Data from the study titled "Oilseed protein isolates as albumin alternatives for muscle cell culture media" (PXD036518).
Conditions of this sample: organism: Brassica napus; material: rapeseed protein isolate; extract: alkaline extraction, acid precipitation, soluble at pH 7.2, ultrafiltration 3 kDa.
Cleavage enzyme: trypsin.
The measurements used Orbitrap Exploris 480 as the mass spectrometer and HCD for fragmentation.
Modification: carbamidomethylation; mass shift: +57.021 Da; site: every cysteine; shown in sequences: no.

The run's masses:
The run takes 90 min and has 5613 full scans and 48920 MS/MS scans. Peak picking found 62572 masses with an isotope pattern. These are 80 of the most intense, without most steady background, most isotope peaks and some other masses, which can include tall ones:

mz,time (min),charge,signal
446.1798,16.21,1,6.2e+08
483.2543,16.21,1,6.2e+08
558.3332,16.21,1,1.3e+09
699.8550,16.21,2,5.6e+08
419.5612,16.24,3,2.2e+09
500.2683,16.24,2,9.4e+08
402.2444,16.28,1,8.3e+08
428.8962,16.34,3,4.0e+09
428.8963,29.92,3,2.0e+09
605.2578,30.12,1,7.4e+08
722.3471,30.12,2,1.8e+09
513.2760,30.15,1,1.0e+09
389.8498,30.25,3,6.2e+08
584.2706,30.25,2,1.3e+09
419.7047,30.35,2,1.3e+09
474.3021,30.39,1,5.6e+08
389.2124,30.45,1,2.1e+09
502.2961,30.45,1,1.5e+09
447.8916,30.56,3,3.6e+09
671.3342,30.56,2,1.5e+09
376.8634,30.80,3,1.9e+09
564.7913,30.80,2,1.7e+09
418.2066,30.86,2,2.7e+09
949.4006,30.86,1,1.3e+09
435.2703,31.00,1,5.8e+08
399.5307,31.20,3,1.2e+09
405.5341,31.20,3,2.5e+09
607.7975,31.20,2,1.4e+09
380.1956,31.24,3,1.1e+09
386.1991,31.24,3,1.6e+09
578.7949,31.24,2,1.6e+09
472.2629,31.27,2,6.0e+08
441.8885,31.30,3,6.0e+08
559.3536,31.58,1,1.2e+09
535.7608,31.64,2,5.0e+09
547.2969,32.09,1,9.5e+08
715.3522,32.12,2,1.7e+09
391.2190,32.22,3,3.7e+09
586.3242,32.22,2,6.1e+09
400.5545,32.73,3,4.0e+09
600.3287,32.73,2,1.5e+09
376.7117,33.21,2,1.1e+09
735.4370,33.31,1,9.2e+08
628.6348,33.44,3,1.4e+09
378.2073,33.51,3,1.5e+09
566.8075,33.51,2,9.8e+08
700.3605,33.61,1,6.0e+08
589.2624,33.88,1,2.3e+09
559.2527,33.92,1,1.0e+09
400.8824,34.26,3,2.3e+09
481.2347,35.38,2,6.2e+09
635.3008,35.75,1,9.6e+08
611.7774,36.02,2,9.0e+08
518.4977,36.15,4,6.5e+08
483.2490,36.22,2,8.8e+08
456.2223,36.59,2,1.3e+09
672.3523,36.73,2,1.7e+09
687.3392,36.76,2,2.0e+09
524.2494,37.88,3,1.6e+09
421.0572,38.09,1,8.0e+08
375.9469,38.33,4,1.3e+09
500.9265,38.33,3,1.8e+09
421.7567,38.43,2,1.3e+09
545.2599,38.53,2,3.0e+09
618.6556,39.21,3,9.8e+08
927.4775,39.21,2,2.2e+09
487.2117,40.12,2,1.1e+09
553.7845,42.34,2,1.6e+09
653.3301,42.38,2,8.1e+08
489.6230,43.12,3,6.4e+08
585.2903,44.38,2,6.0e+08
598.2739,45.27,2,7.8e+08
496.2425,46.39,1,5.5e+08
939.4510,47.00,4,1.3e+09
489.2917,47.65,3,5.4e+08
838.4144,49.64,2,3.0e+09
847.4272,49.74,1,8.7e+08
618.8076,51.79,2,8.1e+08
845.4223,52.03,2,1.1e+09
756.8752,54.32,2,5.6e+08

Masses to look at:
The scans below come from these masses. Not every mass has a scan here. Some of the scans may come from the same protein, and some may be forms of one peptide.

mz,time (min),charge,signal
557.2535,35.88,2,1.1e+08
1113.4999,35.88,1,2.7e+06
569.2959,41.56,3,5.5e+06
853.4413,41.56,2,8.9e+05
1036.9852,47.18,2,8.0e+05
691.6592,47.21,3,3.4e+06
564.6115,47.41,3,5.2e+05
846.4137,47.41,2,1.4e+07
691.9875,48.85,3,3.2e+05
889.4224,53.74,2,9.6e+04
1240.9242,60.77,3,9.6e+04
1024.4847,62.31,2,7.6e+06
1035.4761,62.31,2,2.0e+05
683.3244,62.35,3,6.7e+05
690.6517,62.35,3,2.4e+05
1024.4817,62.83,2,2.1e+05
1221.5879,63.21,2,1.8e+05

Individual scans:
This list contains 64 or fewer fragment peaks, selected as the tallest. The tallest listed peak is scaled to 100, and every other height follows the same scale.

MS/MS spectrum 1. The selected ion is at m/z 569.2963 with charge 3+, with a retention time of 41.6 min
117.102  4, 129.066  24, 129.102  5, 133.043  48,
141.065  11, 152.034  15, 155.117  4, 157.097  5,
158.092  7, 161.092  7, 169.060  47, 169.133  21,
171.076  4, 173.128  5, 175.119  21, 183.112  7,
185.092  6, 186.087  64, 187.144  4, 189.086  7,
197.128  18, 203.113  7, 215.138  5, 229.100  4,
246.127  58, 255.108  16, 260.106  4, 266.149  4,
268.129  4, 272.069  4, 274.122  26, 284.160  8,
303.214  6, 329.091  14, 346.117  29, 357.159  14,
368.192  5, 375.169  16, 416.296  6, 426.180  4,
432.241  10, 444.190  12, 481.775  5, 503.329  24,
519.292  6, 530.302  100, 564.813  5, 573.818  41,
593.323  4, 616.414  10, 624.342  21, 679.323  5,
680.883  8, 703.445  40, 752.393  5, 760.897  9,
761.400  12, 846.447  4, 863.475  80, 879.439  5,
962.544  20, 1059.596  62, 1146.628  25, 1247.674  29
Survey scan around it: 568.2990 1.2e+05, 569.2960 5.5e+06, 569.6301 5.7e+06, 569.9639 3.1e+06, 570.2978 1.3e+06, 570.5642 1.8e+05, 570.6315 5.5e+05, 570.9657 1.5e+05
Likeliest peptide: GQCLTSPVCSLSIKR (prob. 0.99)
From: hypothetical protein (DARMORV10_A10P28950.1, A0A817B8J5)
Fragment annotation:
| m/z | ion |
|---|---|
| 133.04 | C(cam) immonium |
| 157.10 | int SP-CO |
| 158.09 | a_2 |
| 161.09 | int TS-CO |
| 169.06 | b_2-NH3 |
| 169.13 | int PV-CO |
| 171.08 | int TS-H2O |
| 175.12 | y_1 |
| 185.09 | int SP |
| 186.09 | b_2 |
| 187.14 | int LT-CO |
| 189.09 | int TS |
| 197.13 | int PV |
| 215.14 | int LT |
| 246.13 | int CL-CO |
| 260.11 | int VC |
| 266.15 | int SPV-H2O |
| 274.12 | int CL |
| 284.16 | int SPV |
| 303.21 | y_2 |
| 329.09 | b_3-NH3 |
| 346.12 | b_3 |
| 357.16 | int PVC |
| 375.17 | int CLT |
| 416.30 | y_3 |
| 432.24 | y_7++ |
| 444.19 | int SPVC |
| 481.78 | y_8++ |
| 503.33 | y_4 |
| 530.30 | y_9++ |
| 564.81 | y_10-H2O++ |
| 573.82 | y_10++ |
| 616.41 | y_5 |
| 624.34 | y_11++ |
| 680.88 | y_12++ |
| 703.45 | y_6 |
| 760.90 | y_13++ |
| 761.40 | y_13++ isotope |
| 846.45 | y_7-NH3 |
| 863.48 | y_7 |
| 962.54 | y_8 |
| 1059.60 | y_9 |
| 1146.63 | y_10 |
| 1247.67 | y_11 |

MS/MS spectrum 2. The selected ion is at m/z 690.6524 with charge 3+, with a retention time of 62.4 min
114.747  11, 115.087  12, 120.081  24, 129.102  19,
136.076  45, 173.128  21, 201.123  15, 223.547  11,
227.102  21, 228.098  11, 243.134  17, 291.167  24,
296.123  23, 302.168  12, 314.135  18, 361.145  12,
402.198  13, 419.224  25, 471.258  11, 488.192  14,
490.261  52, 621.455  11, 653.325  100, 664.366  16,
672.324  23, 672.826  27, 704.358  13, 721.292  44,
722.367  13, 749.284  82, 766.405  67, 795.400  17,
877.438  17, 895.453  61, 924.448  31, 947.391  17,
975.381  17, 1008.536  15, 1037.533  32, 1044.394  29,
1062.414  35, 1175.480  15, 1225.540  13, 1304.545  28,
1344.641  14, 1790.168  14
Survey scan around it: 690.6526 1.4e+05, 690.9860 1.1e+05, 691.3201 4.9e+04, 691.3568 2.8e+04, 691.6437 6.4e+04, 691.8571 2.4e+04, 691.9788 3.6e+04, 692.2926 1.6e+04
Likeliest peptide: DGPDGWVPESIEIYAQGSK with a sodium ion in place of a proton (+21.982 Da); the site is not settled (prob. 0.90)
From: hypothetical protein (DARMORV10_A10P28950.1, A0A817B8J5)
Fragment annotation:
| m/z | ion |
|---|---|
| 129.10 | y_1-H2O |
| 136.08 | Y immonium |
| 173.13 | int SI-CO |
| 201.12 | int SI |
| 227.10 | int PE |
| 243.13 | int IE |
| 291.17 | y_3 |
| 296.12 | int PES-H2O |
| 314.14 | int PES |
| 402.20 | y_4-NH3 |
| 419.22 | y_4 |
| 490.26 | y_5 |
| 653.33 | y_6 |
| 721.29 | a_7 |
| 749.28 | b_7 |
| 766.41 | y_7 |
| 795.40 | y_14-NH3++ |
| 877.44 | y_8-H2O |
| 895.45 | y_8 |
| 947.39 | a_9 |
| 975.38 | b_9 |
| 1008.54 | y_9 |
| 1044.39 | b_10-H2O |
| 1062.41 | b_10 |
| 1304.55 | b_12 |

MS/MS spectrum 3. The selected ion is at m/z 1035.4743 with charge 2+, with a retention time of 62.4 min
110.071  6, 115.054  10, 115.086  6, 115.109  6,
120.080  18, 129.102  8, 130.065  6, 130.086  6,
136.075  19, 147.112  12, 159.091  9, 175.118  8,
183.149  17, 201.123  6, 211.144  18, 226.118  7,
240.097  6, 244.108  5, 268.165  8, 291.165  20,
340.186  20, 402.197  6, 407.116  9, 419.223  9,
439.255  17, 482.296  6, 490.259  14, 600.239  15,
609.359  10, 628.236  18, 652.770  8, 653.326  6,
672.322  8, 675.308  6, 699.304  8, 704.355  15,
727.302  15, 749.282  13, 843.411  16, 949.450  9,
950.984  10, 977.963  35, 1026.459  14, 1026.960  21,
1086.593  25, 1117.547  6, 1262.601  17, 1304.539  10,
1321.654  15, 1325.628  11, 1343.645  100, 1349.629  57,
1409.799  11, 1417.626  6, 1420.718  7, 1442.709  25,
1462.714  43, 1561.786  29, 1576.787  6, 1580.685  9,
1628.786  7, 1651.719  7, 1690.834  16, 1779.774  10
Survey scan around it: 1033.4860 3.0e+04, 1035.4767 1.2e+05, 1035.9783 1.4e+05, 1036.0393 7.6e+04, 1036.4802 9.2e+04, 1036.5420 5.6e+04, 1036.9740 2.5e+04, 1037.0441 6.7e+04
Same neutral mass as scan 2, in a different charge state and at about the same time. A modification may sit on another residue here, which would move the fragments between the two sites. Recurring here: that scan's b_12, y_3, y_4, y_5 and y_6.
Likeliest peptide: DGPDGWVPESIEIYAQGSK plus a sodium ion in place of a proton (+21.982 Da), site not determined (prob. 0.90)
From: hypothetical protein (DARMORV10_A10P28950.1, A0A817B8J5)
Fragment annotation:
| m/z | ion |
|---|---|
| 129.10 | y_1-H2O |
| 130.09 | y_1-NH3 |
| 136.08 | Y immonium |
| 147.11 | y_1 |
| 159.09 | W immonium |
| 201.12 | int SI |
| 244.11 | int GW |
| 291.17 | y_3 |
| 402.20 | y_4-NH3 |
| 419.22 | y_4 |
| 490.26 | y_5 |
| 600.24 | a_6 |
| 628.24 | b_6 |
| 653.33 | y_6 |
| 672.32 | y_12++ |
| 699.30 | a_7 |
| 727.30 | b_7 |
| 843.41 | y_15++ |
| 949.45 | y_17++ |
| 977.96 | y_18++ |
| 1026.46 | precursor-H2O++ |
| 1026.96 | precursor-NH3++ |
| 1117.55 | y_10 |
| 1304.54 | b_12 |
| 1325.63 | y_12-H2O |
| 1343.65 | y_12 |
| 1417.63 | b_13 |
| 1442.71 | y_13 |
| 1580.69 | b_14 |
| 1628.79 | y_14 |
| 1651.72 | b_15 |
| 1779.77 | b_16 |

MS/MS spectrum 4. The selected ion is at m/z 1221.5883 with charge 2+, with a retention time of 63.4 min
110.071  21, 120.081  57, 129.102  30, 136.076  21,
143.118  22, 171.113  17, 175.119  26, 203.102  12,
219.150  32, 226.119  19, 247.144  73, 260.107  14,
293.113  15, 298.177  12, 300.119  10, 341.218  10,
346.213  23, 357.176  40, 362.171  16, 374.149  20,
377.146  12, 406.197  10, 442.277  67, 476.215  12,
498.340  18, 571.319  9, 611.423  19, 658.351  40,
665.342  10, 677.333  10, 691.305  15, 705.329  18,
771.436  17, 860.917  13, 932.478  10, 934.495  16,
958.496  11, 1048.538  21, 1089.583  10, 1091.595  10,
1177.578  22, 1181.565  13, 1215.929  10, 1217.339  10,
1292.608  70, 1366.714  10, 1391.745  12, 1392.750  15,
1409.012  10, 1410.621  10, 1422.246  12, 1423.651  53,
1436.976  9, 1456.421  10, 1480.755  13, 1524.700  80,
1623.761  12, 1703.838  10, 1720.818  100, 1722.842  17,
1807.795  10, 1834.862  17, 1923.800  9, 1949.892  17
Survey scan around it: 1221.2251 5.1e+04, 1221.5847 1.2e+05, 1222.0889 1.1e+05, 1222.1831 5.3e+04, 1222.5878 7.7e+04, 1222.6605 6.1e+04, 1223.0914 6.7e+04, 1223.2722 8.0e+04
Likeliest peptide: FVVFDNPVTMDENYLSEPVAR (prob. 0.99)
From: Dirigent protein (BnaA02g21790D, A0A078GJA9)
Fragment annotation:
| m/z | ion |
|---|---|
| 120.08 | F immonium |
| 136.08 | Y immonium |
| 143.12 | int VA-CO |
| 171.11 | int VA |
| 175.12 | y_1 |
| 219.15 | a_2 |
| 247.14 | b_2 |
| 298.18 | int PVT |
| 346.21 | b_3 |
| 362.17 | int VFD |
| 377.15 | int FDN |
| 442.28 | y_4 |
| 476.22 | int VFDN |
| 571.32 | y_5 |
| 658.35 | y_6 |
| 705.33 | b_6-NH3 |
| 771.44 | y_7 |
| 860.92 | y_15++ |
| 934.50 | y_8 |
| 1048.54 | y_9 |
| 1177.58 | y_10 |
| 1292.61 | y_11 |
| 1423.65 | y_12 |
| 1524.70 | y_13 |
| 1623.76 | y_14 |
| 1720.82 | y_15 |
| 1834.86 | y_16 |
| 1949.89 | y_17 |

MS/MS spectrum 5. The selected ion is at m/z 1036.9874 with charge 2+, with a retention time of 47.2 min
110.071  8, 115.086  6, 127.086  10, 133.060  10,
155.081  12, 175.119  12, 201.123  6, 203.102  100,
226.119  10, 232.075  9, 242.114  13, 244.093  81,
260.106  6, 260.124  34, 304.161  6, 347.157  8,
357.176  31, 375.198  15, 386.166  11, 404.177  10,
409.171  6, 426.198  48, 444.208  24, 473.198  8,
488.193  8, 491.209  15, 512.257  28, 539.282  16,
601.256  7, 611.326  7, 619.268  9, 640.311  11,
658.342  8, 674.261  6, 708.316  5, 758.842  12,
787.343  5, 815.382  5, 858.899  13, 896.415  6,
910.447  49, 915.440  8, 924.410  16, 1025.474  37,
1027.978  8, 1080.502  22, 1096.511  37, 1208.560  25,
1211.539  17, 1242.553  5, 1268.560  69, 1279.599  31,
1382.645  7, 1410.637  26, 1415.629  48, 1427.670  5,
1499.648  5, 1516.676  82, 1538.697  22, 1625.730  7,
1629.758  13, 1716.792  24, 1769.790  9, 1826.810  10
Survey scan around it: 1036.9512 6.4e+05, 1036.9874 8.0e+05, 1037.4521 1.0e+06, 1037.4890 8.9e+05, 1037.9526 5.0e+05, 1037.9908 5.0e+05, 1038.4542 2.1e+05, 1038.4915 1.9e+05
Likeliest peptide: DQISITFGDADGNQVHAER (prob. 0.99)
From: hypothetical protein (DARMORV10_A10P28950.1, A0A817B8J5)
Fragment annotation:
| m/z | ion |
|---|---|
| 110.07 | H immonium |
| 175.12 | y_1 |
| 201.12 | int IS |
| 244.09 | b_2 |
| 304.16 | y_2 |
| 357.18 | b_3 |
| 375.20 | y_3 |
| 426.20 | b_4-H2O |
| 444.21 | b_4 |
| 512.26 | y_4 |
| 539.28 | b_5-H2O |
| 611.33 | y_5 |
| 658.34 | b_6 |
| 708.32 | y_13++ |
| 758.84 | y_14++ |
| 815.38 | y_15++ |
| 858.90 | y_16++ |
| 910.45 | y_8 |
| 915.44 | y_17++ |
| 1025.47 | y_9 |
| 1027.98 | precursor-H2O++ |
| 1096.51 | y_10 |
| 1211.54 | y_11 |
| 1268.56 | y_12 |
| 1415.63 | y_13 |
| 1499.65 | y_14-NH3 |
| 1516.68 | y_14 |
| 1629.76 | y_15 |
| 1716.79 | y_16 |

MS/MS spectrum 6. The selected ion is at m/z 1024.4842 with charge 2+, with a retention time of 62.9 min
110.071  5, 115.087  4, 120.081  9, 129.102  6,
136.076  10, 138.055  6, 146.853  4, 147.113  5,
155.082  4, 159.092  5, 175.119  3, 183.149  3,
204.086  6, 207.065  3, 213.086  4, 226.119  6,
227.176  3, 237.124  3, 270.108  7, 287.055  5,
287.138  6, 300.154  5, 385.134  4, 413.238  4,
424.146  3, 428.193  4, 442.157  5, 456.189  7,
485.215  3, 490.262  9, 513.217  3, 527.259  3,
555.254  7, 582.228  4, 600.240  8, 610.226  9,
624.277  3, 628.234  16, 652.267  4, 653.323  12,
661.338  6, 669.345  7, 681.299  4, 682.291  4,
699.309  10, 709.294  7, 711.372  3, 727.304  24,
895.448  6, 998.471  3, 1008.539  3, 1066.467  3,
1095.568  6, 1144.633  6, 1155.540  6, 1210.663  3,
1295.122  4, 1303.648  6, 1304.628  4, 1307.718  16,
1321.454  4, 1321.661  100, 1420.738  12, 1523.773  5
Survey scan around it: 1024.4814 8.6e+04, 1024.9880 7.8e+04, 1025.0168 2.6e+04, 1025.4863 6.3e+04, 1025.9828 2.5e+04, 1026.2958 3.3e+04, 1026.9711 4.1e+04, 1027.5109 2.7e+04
Relative to scan 3, the neutral mass is about 21.98 Da lighter. Recurring here: that scan's b_6, b_7, y_1, y_5 and y_6. Moved by the same mass, divided by the ion's charge: that scan's y_10 to 1095.57, y_12 to 1321.66, y_12++ to 661.34, y_13 to 1420.74.
Likeliest peptide: DGPDGWVPESIEIYAQGSK (prob. 0.99)
From: hypothetical protein (DARMORV10_A10P28950.1, A0A817B8J5)
Fragment annotation:
| m/z | ion |
|---|---|
| 129.10 | y_1-H2O |
| 136.08 | Y immonium |
| 147.11 | y_1 |
| 155.08 | int GP |
| 159.09 | W immonium |
| 213.09 | int PD |
| 270.11 | b_3 |
| 385.13 | b_4 |
| 424.15 | b_5-H2O |
| 442.16 | b_5 |
| 456.19 | int PDGW |
| 490.26 | y_5 |
| 555.25 | int PDGWV |
| 600.24 | a_6 |
| 610.23 | b_6-H2O |
| 628.23 | b_6 |
| 653.32 | y_6 |
| 661.34 | y_12++ |
| 669.35 | int PESIEI |
| 699.31 | a_7 |
| 709.29 | b_7-H2O |
| 727.30 | b_7 |
| 895.45 | y_8 |
| 1008.54 | y_9 |
| 1095.57 | y_10 |
| 1303.65 | y_12-H2O |
| 1304.63 | y_12-NH3 |
| 1321.66 | y_12 |
| 1420.74 | y_13 |

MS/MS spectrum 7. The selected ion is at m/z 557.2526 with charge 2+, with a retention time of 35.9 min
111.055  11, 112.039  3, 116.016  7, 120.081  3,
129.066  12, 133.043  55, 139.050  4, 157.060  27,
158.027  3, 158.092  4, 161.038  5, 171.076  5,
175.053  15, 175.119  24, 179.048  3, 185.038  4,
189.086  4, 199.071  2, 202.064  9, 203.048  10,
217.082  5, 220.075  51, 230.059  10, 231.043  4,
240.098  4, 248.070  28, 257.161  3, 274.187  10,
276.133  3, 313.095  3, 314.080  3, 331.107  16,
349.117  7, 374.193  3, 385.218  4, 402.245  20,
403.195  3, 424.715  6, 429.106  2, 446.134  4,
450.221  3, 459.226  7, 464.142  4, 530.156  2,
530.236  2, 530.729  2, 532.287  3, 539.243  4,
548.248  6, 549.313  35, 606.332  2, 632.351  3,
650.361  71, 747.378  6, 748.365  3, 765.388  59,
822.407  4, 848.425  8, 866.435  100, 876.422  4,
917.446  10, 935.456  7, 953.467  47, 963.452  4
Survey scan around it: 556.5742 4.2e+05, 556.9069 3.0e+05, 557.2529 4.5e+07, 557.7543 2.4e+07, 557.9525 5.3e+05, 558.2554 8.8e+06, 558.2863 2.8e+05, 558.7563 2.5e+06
Likeliest peptide: CSTDTFQVR (prob. 0.99)
From: hypothetical protein (DARMORV10_A10P28950.1, A0A817B8J5)
Fragment annotation:
| m/z | ion |
|---|---|
| 120.08 | F immonium |
| 133.04 | a_1 |
| 158.09 | y_1-NH3 |
| 171.08 | int ST-H2O |
| 175.12 | y_1 |
| 189.09 | int ST |
| 199.07 | int TD-H2O |
| 217.08 | int TD |
| 220.08 | a_2 |
| 230.06 | b_2-H2O |
| 248.07 | b_2 |
| 257.16 | y_2-NH3 |
| 274.19 | y_2 |
| 276.13 | int FQ |
| 331.11 | b_3-H2O |
| 349.12 | b_3 |
| 374.19 | y_6-H2O++ |
| 385.22 | y_3-NH3 |
| 402.25 | y_3 |
| 424.72 | y_7-H2O++ |
| 446.13 | b_4-H2O |
| 464.14 | b_4 |
| 532.29 | y_4-NH3 |
| 548.25 | precursor-H2O++ |
| 549.31 | y_4 |
| 632.35 | y_5-H2O |
| 650.36 | y_5 |
| 747.38 | y_6-H2O |
| 748.37 | y_6-NH3 |
| 765.39 | y_6 |
| 848.43 | y_7-H2O |
| 866.44 | y_7 |
| 935.46 | y_8-H2O |
| 953.47 | y_8 |

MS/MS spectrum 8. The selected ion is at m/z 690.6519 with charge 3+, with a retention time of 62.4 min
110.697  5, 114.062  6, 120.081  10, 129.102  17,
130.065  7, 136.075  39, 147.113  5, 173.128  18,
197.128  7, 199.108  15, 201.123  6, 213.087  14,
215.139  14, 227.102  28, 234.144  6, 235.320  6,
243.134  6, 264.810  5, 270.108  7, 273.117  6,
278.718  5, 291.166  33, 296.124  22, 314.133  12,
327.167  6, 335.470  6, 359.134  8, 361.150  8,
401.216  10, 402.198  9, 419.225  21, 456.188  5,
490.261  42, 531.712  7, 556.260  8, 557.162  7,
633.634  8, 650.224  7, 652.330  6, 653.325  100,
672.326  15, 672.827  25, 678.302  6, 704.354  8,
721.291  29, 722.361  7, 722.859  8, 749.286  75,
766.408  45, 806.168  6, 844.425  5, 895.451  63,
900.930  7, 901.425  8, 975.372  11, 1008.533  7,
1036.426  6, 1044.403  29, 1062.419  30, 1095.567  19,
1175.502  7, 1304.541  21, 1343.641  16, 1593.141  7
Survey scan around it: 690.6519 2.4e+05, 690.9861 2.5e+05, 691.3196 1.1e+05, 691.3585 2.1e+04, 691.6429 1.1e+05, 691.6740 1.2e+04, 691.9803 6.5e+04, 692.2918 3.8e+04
The same neutral mass as scan 3, in a different charge state and at about the same time. A modification may sit on another residue here, which would move the fragments between the two sites. Recurring here: that scan's b_12, y_1, y_3, y_4, y_5, y_6, y_12 and y_12++.
Likeliest peptide: DGPDGWVPESIEIYAQGSK, carrying a sodium ion in place of a proton (+21.982 Da) at an undetermined site (prob. 0.90)
From: hypothetical protein (DARMORV10_A10P28950.1, A0A817B8J5)
Fragment annotation:
| m/z | ion |
|---|---|
| 129.10 | y_1-H2O |
| 136.08 | Y immonium |
| 147.11 | y_1 |
| 173.13 | int SI-CO |
| 197.13 | int VP |
| 201.12 | int SI |
| 213.09 | int PD |
| 215.14 | int IE-CO |
| 234.14 | y_2 |
| 243.13 | int IE |
| 270.11 | b_3 |
| 273.12 | int QGS |
| 291.17 | y_3 |
| 327.17 | y_6++ |
| 359.13 | int DGW |
| 401.22 | y_4-H2O |
| 402.20 | y_4-NH3 |
| 419.23 | y_4 |
| 456.19 | int PDGW |
| 490.26 | y_5 |
| 653.33 | y_6 |
| 672.33 | y_12++ |
| 672.83 | y_12++ isotope |
| 766.41 | y_7 |
| 895.45 | y_8 |
| 900.93 | y_16++ |
| 901.43 | y_16++ isotope |
| 1008.53 | y_9 |
| 1044.40 | b_10-H2O |
| 1062.42 | b_10 |
| 1095.57 | y_10 |
| 1175.50 | b_11 |
| 1304.54 | b_12 |
| 1343.64 | y_12 |

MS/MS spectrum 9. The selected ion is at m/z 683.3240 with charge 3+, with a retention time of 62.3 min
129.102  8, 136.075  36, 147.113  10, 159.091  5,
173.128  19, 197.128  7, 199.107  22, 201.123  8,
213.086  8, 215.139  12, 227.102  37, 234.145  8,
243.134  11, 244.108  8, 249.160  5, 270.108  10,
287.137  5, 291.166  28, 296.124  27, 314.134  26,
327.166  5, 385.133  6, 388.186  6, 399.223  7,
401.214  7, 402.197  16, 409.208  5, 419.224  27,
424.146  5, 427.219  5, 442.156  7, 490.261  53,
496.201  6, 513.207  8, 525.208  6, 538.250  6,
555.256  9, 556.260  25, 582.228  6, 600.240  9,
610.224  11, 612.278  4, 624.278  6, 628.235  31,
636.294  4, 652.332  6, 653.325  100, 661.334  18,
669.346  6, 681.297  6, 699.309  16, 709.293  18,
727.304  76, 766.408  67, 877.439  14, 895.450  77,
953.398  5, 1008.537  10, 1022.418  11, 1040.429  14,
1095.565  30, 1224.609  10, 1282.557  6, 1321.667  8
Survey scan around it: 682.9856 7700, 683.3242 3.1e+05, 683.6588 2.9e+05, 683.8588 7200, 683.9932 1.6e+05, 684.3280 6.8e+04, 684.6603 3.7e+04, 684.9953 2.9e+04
Same neutral mass as scan 6, in a different charge state. Shared peaks include that scan's y_1, y_5, y_6, y_8, y_9, y_10, y_12 and y_12++.
Likeliest peptide: DGPDGWVPESIEIYAQGSK (prob. 0.99)
From: hypothetical protein (DARMORV10_A10P28950.1, A0A817B8J5)
Fragment annotation:
| m/z | ion |
|---|---|
| 129.10 | y_1-H2O |
| 136.08 | Y immonium |
| 147.11 | y_1 |
| 159.09 | W immonium |
| 173.13 | int SI-CO |
| 197.13 | int VP |
| 199.11 | int PE-CO |
| 201.12 | int SI |
| 213.09 | int PD |
| 215.14 | int IE-CO |
| 227.10 | int PE |
| 234.15 | y_2 |
| 243.13 | int IE |
| 244.11 | int GW |
| 270.11 | b_3 |
| 291.17 | y_3 |
| 296.12 | int PES-H2O |
| 314.13 | int PES |
| 327.17 | y_6++ |
| 385.13 | b_4 |
| 401.21 | y_4-H2O |
| 402.20 | y_4-NH3 |
| 419.22 | y_4 |
| 424.15 | b_5-H2O |
| 427.22 | int PESI |
| 442.16 | b_5 |
| 490.26 | y_5 |
| 555.26 | int PDGWV |
| 556.26 | int PESIE |
| 600.24 | a_6 |
| 610.22 | b_6-H2O |
| 628.24 | b_6 |
| 636.29 | y_6-NH3 |
| 652.33 | y_12-H2O++ |
| 653.33 | y_6 |
| 661.33 | y_12++ |
| 669.35 | int PESIEI |
| 699.31 | a_7 |
| 709.29 | b_7-H2O |
| 727.30 | b_7 |
| 766.41 | y_7 |
| 877.44 | y_8-H2O |
| 895.45 | y_8 |
| 953.40 | b_9 |
| 1008.54 | y_9 |
| 1022.42 | b_10-H2O |
| 1040.43 | b_10 |
| 1095.57 | y_10 |
| 1224.61 | y_11 |
| 1282.56 | b_12 |
| 1321.67 | y_12 |

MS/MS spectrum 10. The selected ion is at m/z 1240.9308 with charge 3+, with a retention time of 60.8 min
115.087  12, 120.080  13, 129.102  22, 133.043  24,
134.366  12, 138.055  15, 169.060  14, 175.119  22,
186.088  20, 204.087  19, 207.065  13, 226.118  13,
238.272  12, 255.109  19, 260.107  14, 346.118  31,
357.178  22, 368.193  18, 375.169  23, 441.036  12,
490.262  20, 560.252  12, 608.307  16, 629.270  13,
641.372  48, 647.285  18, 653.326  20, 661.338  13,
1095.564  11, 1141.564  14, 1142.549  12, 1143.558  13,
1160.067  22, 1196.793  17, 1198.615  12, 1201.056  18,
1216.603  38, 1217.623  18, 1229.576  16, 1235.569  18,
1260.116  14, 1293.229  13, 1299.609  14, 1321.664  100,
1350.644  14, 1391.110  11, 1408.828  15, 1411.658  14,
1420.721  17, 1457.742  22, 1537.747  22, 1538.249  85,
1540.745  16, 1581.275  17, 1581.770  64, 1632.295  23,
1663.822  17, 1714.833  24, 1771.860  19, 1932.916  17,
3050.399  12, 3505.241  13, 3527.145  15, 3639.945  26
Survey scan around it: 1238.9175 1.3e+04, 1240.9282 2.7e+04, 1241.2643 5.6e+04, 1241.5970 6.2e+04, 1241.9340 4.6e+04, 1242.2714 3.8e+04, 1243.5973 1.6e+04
Relative to scan 6, this peptide measures about 1672.82 Da heavier. Recurring here: that scan's y_5, y_6, y_10, y_12, y_12++ and y_13.
Likeliest peptide: GQCLTSPVCSLSINRDGPDGWVPESIEIYAQGSK (prob. 0.90)
From: a variant or close relative of hypothetical protein (DARMORV10_A10P28950.1, A0A817B8J5)
Fragment annotation:
| m/z | ion |
|---|---|
| 129.10 | y_1-H2O |
| 133.04 | C(cam) immonium |
| 169.06 | b_2-NH3 |
| 186.09 | b_2 |
| 346.12 | b_3 |
| 375.17 | int CLT |
| 490.26 | y_5 |
| 560.25 | b_5 |
| 629.27 | b_6-H2O |
| 647.29 | b_6 |
| 653.33 | y_6 |
| 661.34 | y_12++ |
| 1095.56 | y_10 |
| 1321.66 | y_12 |
| 1350.64 | y_25-H2O++ |
| 1420.72 | y_13 |
| 1537.75 | y_28++ |
| 1581.28 | y_29++ |
| 1663.82 | y_15 |
| 1932.92 | y_18 |
| 3050.40 | b_28-H2O |

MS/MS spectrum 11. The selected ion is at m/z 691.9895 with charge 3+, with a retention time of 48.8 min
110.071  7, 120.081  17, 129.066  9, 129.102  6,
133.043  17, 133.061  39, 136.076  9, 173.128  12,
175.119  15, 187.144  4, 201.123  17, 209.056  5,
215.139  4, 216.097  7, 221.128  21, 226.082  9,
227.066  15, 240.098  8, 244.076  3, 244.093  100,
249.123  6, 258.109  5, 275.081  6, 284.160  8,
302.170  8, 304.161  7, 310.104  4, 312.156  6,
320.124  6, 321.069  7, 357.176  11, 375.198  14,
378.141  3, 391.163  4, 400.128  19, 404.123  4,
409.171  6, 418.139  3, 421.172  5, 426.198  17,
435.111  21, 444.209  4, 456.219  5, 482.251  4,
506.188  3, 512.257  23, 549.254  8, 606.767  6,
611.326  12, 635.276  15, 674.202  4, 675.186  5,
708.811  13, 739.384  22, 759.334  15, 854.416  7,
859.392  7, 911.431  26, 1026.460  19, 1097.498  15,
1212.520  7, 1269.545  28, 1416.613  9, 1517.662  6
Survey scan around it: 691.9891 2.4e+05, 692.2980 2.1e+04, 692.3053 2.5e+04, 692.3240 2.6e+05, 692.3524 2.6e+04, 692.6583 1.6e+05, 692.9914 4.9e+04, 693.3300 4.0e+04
Against scan 5, the neutral mass is about 0.99 Da heavier. Shared peaks include that scan's b_2, b_3, b_4, y_1, y_2, y_3, y_4 and y_5. Moved by the same mass: that scan's y_8 to 911.43, y_9 to 1026.46, y_10 to 1097.50, y_11 to 1212.52, y_12 to 1269.55.
Likeliest peptide: DQISITFGDADGN(+0.98)QVHAER (prob. 0.98)
From: hypothetical protein (DARMORV10_A10P28950.1, A0A817B8J5)
Fragment annotation:
| m/z | ion |
|---|---|
| 110.07 | H immonium |
| 120.08 | F immonium |
| 173.13 | int IS-CO |
| 175.12 | y_1 |
| 187.14 | int IT-CO |
| 201.12 | int IS |
| 215.14 | int IT |
| 216.10 | a_2 |
| 221.13 | int TF-CO |
| 226.08 | b_2-H2O |
| 227.07 | b_2-NH3 |
| 244.09 | b_2 |
| 249.12 | int TF |
| 284.16 | int SIT-H2O |
| 302.17 | int SIT |
| 304.16 | y_2 |
| 320.12 | int FGD |
| 357.18 | b_3 |
| 375.20 | y_3 |
| 391.16 | int FGDA |
| 421.17 | int TFGD |
| 426.20 | b_4-H2O |
| 444.21 | b_4 |
| 456.22 | y_8++ |
| 512.26 | y_4 |
| 549.25 | y_10++ |
| 606.77 | y_11++ |
| 611.33 | y_5 |
| 635.28 | y_12++ |
| 708.81 | y_13++ |
| 739.38 | y_6 |
| 759.33 | y_14++ |
| 854.42 | y_7 |
| 859.39 | y_16++ |
| 911.43 | y_8 |
| 1026.46 | y_9 |
| 1097.50 | y_10 |
| 1212.52 | y_11 |
| 1269.55 | y_12 |
| 1416.61 | y_13 |
| 1517.66 | y_14 |

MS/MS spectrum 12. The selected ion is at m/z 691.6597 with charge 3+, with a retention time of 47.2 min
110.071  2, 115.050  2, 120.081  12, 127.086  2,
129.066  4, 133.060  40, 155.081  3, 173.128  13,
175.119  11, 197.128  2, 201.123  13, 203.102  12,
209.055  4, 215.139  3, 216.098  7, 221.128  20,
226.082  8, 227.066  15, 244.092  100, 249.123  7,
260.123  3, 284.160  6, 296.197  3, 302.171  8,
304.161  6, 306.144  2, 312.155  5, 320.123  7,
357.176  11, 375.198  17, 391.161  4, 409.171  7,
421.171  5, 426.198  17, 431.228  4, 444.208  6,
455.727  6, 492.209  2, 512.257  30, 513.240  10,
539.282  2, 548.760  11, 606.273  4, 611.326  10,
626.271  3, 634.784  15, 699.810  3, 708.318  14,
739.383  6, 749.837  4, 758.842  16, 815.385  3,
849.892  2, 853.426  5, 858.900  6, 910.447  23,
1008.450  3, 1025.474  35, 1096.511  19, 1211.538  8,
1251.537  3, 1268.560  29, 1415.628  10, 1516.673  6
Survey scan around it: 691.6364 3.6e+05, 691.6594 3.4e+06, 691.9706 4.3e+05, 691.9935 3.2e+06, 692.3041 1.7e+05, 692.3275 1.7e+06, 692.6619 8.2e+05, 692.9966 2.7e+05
The same neutral mass as scan 5, in a different charge state and at about the same time. Shared peaks include scan 5's y_11, y_12, y_13, y_13++, y_14, y_14++, y_15++ and y_16++.
Likeliest peptide: DQISITFGDADGNQVHAER (prob. 0.99)
From: hypothetical protein (DARMORV10_A10P28950.1, A0A817B8J5)
Fragment annotation:
| m/z | ion |
|---|---|
| 110.07 | H immonium |
| 120.08 | F immonium |
| 173.13 | int IS-CO |
| 175.12 | y_1 |
| 197.13 | int IT-H2O |
| 201.12 | int IS |
| 215.14 | int IT |
| 216.10 | a_2 |
| 221.13 | int TF-CO |
| 226.08 | b_2-H2O |
| 227.07 | b_2-NH3 |
| 244.09 | b_2 |
| 249.12 | int TF |
| 284.16 | int SIT-H2O |
| 302.17 | int SIT |
| 304.16 | y_2 |
| 306.14 | int TFG |
| 320.12 | int FGD |
| 357.18 | b_3 |
| 375.20 | y_3 |
| 391.16 | int FGDA |
| 421.17 | int TFGD |
| 426.20 | b_4-H2O |
| 444.21 | b_4 |
| 455.73 | y_8++ |
| 512.26 | y_4 |
| 513.24 | y_9++ |
| 539.28 | b_5-H2O |
| 548.76 | y_10++ |
| 606.27 | y_11++ |
| 611.33 | y_5 |
| 626.27 | y_12-NH3++ |
| 634.78 | y_12++ |
| 699.81 | y_13-NH3++ |
| 708.32 | y_13++ |
| 739.38 | y_6 |
| 749.84 | y_14-H2O++ |
| 758.84 | y_14++ |
| 815.39 | y_15++ |
| 849.89 | b_16++ |
| 853.43 | y_7 |
| 858.90 | y_16++ |
| 910.45 | y_8 |
| 1008.45 | y_9-NH3 |
| 1025.47 | y_9 |
| 1096.51 | y_10 |
| 1211.54 | y_11 |
| 1251.54 | y_12-NH3 |
| 1268.56 | y_12 |
| 1415.63 | y_13 |
| 1516.67 | y_14 |

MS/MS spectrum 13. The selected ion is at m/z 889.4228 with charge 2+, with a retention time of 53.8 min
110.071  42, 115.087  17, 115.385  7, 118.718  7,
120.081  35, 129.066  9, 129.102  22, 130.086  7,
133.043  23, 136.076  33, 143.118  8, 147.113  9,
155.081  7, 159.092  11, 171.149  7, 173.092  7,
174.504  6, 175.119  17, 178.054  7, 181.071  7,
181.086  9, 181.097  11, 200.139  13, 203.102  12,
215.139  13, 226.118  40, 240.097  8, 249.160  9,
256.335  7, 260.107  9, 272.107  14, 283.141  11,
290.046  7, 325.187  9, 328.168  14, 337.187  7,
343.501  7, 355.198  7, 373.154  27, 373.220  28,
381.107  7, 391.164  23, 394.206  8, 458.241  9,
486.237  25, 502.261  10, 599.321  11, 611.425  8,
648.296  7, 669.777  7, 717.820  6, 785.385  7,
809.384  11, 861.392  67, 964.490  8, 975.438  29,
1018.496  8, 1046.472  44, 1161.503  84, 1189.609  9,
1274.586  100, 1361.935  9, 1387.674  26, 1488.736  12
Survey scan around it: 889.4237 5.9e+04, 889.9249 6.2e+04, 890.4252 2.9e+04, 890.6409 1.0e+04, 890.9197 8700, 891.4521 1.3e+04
Likeliest peptide: GTMTIIDANPMMEPTR (prob. 0.90)
From: Dirigent protein (BnaA02g21790D, A0A078GJA9)
Fragment annotation:
| m/z | ion |
|---|---|
| 175.12 | y_1 |
| 215.14 | int TI |
| 272.11 | b_3-H2O |
| 283.14 | int ANP |
| 373.15 | b_4-H2O |
| 373.22 | y_3 |
| 391.16 | b_4 |
| 486.24 | b_5-H2O |
| 502.26 | y_4 |
| 599.32 | b_6-H2O |
| 785.39 | b_8-H2O |
| 861.39 | y_7 |
| 975.44 | y_8 |
| 1046.47 | y_9 |
| 1161.50 | y_10 |
| 1274.59 | y_11 |
| 1387.67 | y_12 |

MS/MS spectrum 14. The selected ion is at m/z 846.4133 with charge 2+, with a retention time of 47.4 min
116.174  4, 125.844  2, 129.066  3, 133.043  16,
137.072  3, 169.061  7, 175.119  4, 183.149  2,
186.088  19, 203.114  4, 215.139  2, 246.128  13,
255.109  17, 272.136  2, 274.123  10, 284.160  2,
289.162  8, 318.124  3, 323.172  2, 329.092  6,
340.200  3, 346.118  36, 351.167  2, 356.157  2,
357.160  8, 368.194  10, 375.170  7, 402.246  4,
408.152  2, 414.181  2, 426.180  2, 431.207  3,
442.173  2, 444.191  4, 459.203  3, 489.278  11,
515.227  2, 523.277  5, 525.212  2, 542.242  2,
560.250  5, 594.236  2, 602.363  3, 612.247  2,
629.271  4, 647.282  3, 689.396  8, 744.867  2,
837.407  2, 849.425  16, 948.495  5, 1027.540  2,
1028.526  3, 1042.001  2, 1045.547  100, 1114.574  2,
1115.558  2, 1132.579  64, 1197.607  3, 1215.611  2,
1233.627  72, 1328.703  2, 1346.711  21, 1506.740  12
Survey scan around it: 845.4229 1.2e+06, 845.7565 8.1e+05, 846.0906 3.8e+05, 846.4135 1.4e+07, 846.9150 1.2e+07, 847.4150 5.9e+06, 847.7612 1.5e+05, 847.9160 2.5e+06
Against scan 10, the neutral mass is about 2028.96 Da lighter. Recurring here: that scan's b_2, b_3, b_5 and b_6. Shifted by that mass, divided by the ion's charge: that scan's y_28++ to 523.28 (y_9++ here).
Likeliest peptide: GQCLTSPVCSLSINR (prob. 0.99)
From: a variant or close relative of hypothetical protein (DARMORV10_A10P28950.1, A0A817B8J5)
Fragment annotation:
| m/z | ion |
|---|---|
| 133.04 | C(cam) immonium |
| 169.06 | b_2-NH3 |
| 175.12 | y_1 |
| 186.09 | b_2 |
| 215.14 | int LT |
| 246.13 | int CL-CO |
| 272.14 | y_2-NH3 |
| 274.12 | int CL |
| 284.16 | int SPV |
| 289.16 | y_2 |
| 318.12 | a_3 |
| 329.09 | b_3-NH3 |
| 346.12 | b_3 |
| 357.16 | int PVC |
| 375.17 | int CLT |
| 402.25 | y_3 |
| 431.21 | a_4 |
| 442.17 | b_4-NH3 |
| 444.19 | int SPVC |
| 459.20 | b_4 |
| 489.28 | y_4 |
| 523.28 | y_9++ |
| 542.24 | b_5-H2O |
| 560.25 | b_5 |
| 602.36 | y_5 |
| 629.27 | b_6-H2O |
| 647.28 | b_6 |
| 689.40 | y_6 |
| 744.87 | y_13-H2O++ |
| 837.41 | precursor-H2O++ |
| 849.43 | y_7 |
| 948.50 | y_8 |
| 1027.54 | y_9-H2O |
| 1028.53 | y_9-NH3 |
| 1045.55 | y_9 |
| 1114.57 | y_10-H2O |
| 1115.56 | y_10-NH3 |
| 1132.58 | y_10 |
| 1215.61 | y_11-H2O |
| 1233.63 | y_11 |
| 1328.70 | y_12-H2O |
| 1346.71 | y_12 |
| 1506.74 | y_13 |

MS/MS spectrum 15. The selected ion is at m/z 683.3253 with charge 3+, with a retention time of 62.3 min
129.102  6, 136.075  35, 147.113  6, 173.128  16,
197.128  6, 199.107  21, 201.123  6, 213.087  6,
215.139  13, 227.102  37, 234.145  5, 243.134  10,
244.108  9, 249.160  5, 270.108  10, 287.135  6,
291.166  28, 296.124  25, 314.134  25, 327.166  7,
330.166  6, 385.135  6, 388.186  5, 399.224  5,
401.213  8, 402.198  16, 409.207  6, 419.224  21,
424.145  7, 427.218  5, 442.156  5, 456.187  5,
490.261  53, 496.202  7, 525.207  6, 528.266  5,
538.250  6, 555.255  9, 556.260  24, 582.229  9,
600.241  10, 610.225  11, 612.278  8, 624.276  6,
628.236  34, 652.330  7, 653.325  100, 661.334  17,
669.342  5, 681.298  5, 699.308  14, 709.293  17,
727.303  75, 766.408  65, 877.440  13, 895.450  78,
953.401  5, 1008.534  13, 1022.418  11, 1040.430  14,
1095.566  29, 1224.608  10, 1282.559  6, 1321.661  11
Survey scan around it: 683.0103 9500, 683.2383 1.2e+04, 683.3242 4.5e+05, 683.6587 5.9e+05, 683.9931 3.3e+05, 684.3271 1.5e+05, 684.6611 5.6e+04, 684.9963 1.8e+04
Same neutral mass as scan 6, in a different charge state. The peaks in common include that scan's y_1, y_5, y_6, y_8, y_9, y_10, y_12 and y_12++.
Likeliest peptide: DGPDGWVPESIEIYAQGSK (prob. 0.99)
From: hypothetical protein (DARMORV10_A10P28950.1, A0A817B8J5)
Fragment annotation:
| m/z | ion |
|---|---|
| 129.10 | y_1-H2O |
| 136.08 | Y immonium |
| 147.11 | y_1 |
| 173.13 | int SI-CO |
| 197.13 | int VP |
| 199.11 | int PE-CO |
| 201.12 | int SI |
| 213.09 | int PD |
| 215.14 | int IE-CO |
| 227.10 | int PE |
| 234.15 | y_2 |
| 243.13 | int IE |
| 244.11 | int GW |
| 270.11 | b_3 |
| 291.17 | y_3 |
| 296.12 | int PES-H2O |
| 314.13 | int PES |
| 327.17 | y_6++ |
| 330.17 | int ESI |
| 385.14 | b_4 |
| 401.21 | y_4-H2O |
| 402.20 | y_4-NH3 |
| 419.22 | y_4 |
| 424.15 | b_5-H2O |
| 427.22 | int PESI |
| 442.16 | b_5 |
| 456.19 | int PDGW |
| 490.26 | y_5 |
| 555.26 | int PDGWV |
| 556.26 | int PESIE |
| 600.24 | a_6 |
| 610.23 | b_6-H2O |
| 628.24 | b_6 |
| 652.33 | y_12-H2O++ |
| 653.33 | y_6 |
| 661.33 | y_12++ |
| 669.34 | int PESIEI |
| 699.31 | a_7 |
| 709.29 | b_7-H2O |
| 727.30 | b_7 |
| 766.41 | y_7 |
| 877.44 | y_8-H2O |
| 895.45 | y_8 |
| 953.40 | b_9 |
| 1008.53 | y_9 |
| 1022.42 | b_10-H2O |
| 1040.43 | b_10 |
| 1095.57 | y_10 |
| 1224.61 | y_11 |
| 1282.56 | b_12 |
| 1321.66 | y_12 |

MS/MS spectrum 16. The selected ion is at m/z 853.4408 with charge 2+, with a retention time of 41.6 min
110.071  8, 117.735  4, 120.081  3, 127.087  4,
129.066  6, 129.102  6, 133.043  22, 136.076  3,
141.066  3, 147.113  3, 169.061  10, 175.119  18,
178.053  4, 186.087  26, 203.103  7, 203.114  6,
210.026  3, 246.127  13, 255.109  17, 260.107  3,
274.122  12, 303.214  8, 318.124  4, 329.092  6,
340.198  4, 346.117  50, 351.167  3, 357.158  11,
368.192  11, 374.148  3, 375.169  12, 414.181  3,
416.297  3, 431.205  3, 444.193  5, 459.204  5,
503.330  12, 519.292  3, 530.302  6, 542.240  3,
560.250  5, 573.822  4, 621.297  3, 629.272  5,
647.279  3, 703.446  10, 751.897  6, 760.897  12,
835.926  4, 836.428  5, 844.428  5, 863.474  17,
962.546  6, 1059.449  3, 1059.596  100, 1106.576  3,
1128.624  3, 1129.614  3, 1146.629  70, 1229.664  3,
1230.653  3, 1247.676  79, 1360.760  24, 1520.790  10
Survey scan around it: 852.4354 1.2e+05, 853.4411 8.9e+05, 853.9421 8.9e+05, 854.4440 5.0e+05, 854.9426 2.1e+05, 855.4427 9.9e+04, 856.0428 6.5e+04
Same neutral mass as scan 1, at another charge and at about the same time. Recurring here: that scan's y_7, y_8, y_9, y_9++, y_10, y_10++, y_11 and y_13++.
Likeliest peptide: GQCLTSPVCSLSIKR (prob. 0.99)
From: hypothetical protein (DARMORV10_A10P28950.1, A0A817B8J5)
Fragment annotation:
| m/z | ion |
|---|---|
| 133.04 | C(cam) immonium |
| 169.06 | b_2-NH3 |
| 175.12 | y_1 |
| 186.09 | b_2 |
| 246.13 | int CL-CO |
| 260.11 | int VC |
| 274.12 | int CL |
| 303.21 | y_2 |
| 318.12 | a_3 |
| 329.09 | b_3-NH3 |
| 346.12 | b_3 |
| 357.16 | int PVC |
| 375.17 | int CLT |
| 416.30 | y_3 |
| 431.21 | a_4 |
| 444.19 | int SPVC |
| 459.20 | b_4 |
| 503.33 | y_4 |
| 530.30 | y_9++ |
| 542.24 | b_5-H2O |
| 560.25 | b_5 |
| 573.82 | y_10++ |
| 629.27 | b_6-H2O |
| 647.28 | b_6 |
| 703.45 | y_6 |
| 751.90 | y_13-H2O++ |
| 760.90 | y_13++ |
| 844.43 | precursor-H2O++ |
| 863.47 | y_7 |
| 962.55 | y_8 |
| 1059.60 | y_9 |
| 1128.62 | y_10-H2O |
| 1146.63 | y_10 |
| 1229.66 | y_11-H2O |
| 1230.65 | y_11-NH3 |
| 1247.68 | y_11 |
| 1360.76 | y_12 |
| 1520.79 | y_13 |

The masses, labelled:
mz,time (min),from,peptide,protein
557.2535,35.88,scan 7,CSTDTFQVR,hypothetical protein (A0A817B8J5)
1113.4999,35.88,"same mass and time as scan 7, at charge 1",CSTDTFQVR,hypothetical protein (A0A817B8J5)
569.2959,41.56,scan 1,GQCLTSPVCSLSIKR,hypothetical protein (A0A817B8J5)
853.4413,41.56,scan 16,GQCLTSPVCSLSIKR,hypothetical protein (A0A817B8J5)
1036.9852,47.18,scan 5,DQISITFGDADGNQVHAER,hypothetical protein (A0A817B8J5)
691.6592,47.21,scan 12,DQISITFGDADGNQVHAER,hypothetical protein (A0A817B8J5)
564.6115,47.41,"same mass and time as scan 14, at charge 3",GQCLTSPVCSLSINR,a variant or close relative of hypothetical protein (A0A817B8J5)
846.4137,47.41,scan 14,GQCLTSPVCSLSINR,a variant or close relative of hypothetical protein (A0A817B8J5)
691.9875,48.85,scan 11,DQISITFGDADGN(+0.98)QVHAER,hypothetical protein (A0A817B8J5)
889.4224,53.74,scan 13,GTMTIIDANPMMEPTR,Dirigent protein (A0A078GJA9)
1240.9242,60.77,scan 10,GQCLTSPVCSLSINRDGPDGWVPESIEIYAQGSK,a variant or close relative of hypothetical protein (A0A817B8J5)
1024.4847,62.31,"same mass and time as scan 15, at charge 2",DGPDGWVPESIEIYAQGSK,hypothetical protein (A0A817B8J5)
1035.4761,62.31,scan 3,DGPDGWVPESIEIYAQGSK + a sodium ion in place of a proton (+21.982 Da) (site open),hypothetical protein (A0A817B8J5)
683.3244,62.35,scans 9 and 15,DGPDGWVPESIEIYAQGSK,hypothetical protein (A0A817B8J5)
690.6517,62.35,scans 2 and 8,DGPDGWVPESIEIYAQGSK with a sodium ion in place of a proton (+21.982 Da); the site is not settled,hypothetical protein (A0A817B8J5)
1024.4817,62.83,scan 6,DGPDGWVPESIEIYAQGSK,hypothetical protein (A0A817B8J5)
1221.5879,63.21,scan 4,FVVFDNPVTMDENYLSEPVAR,Dirigent protein (A0A078GJA9)

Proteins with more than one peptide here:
- Scans 1, 2, 3, 5, 6, 7, 8, 9, 10, 11, 12, 14, 15 and 16: 6 peptides of hypothetical protein (DARMORV10_A10P28950.1, A0A817B8J5) or of its close relatives.
- Scans 4 and 13: 2 peptides of Dirigent protein (BnaA02g21790D, A0A078GJA9). These scans cover residues 79-99 and 129-144 of its 187 residues.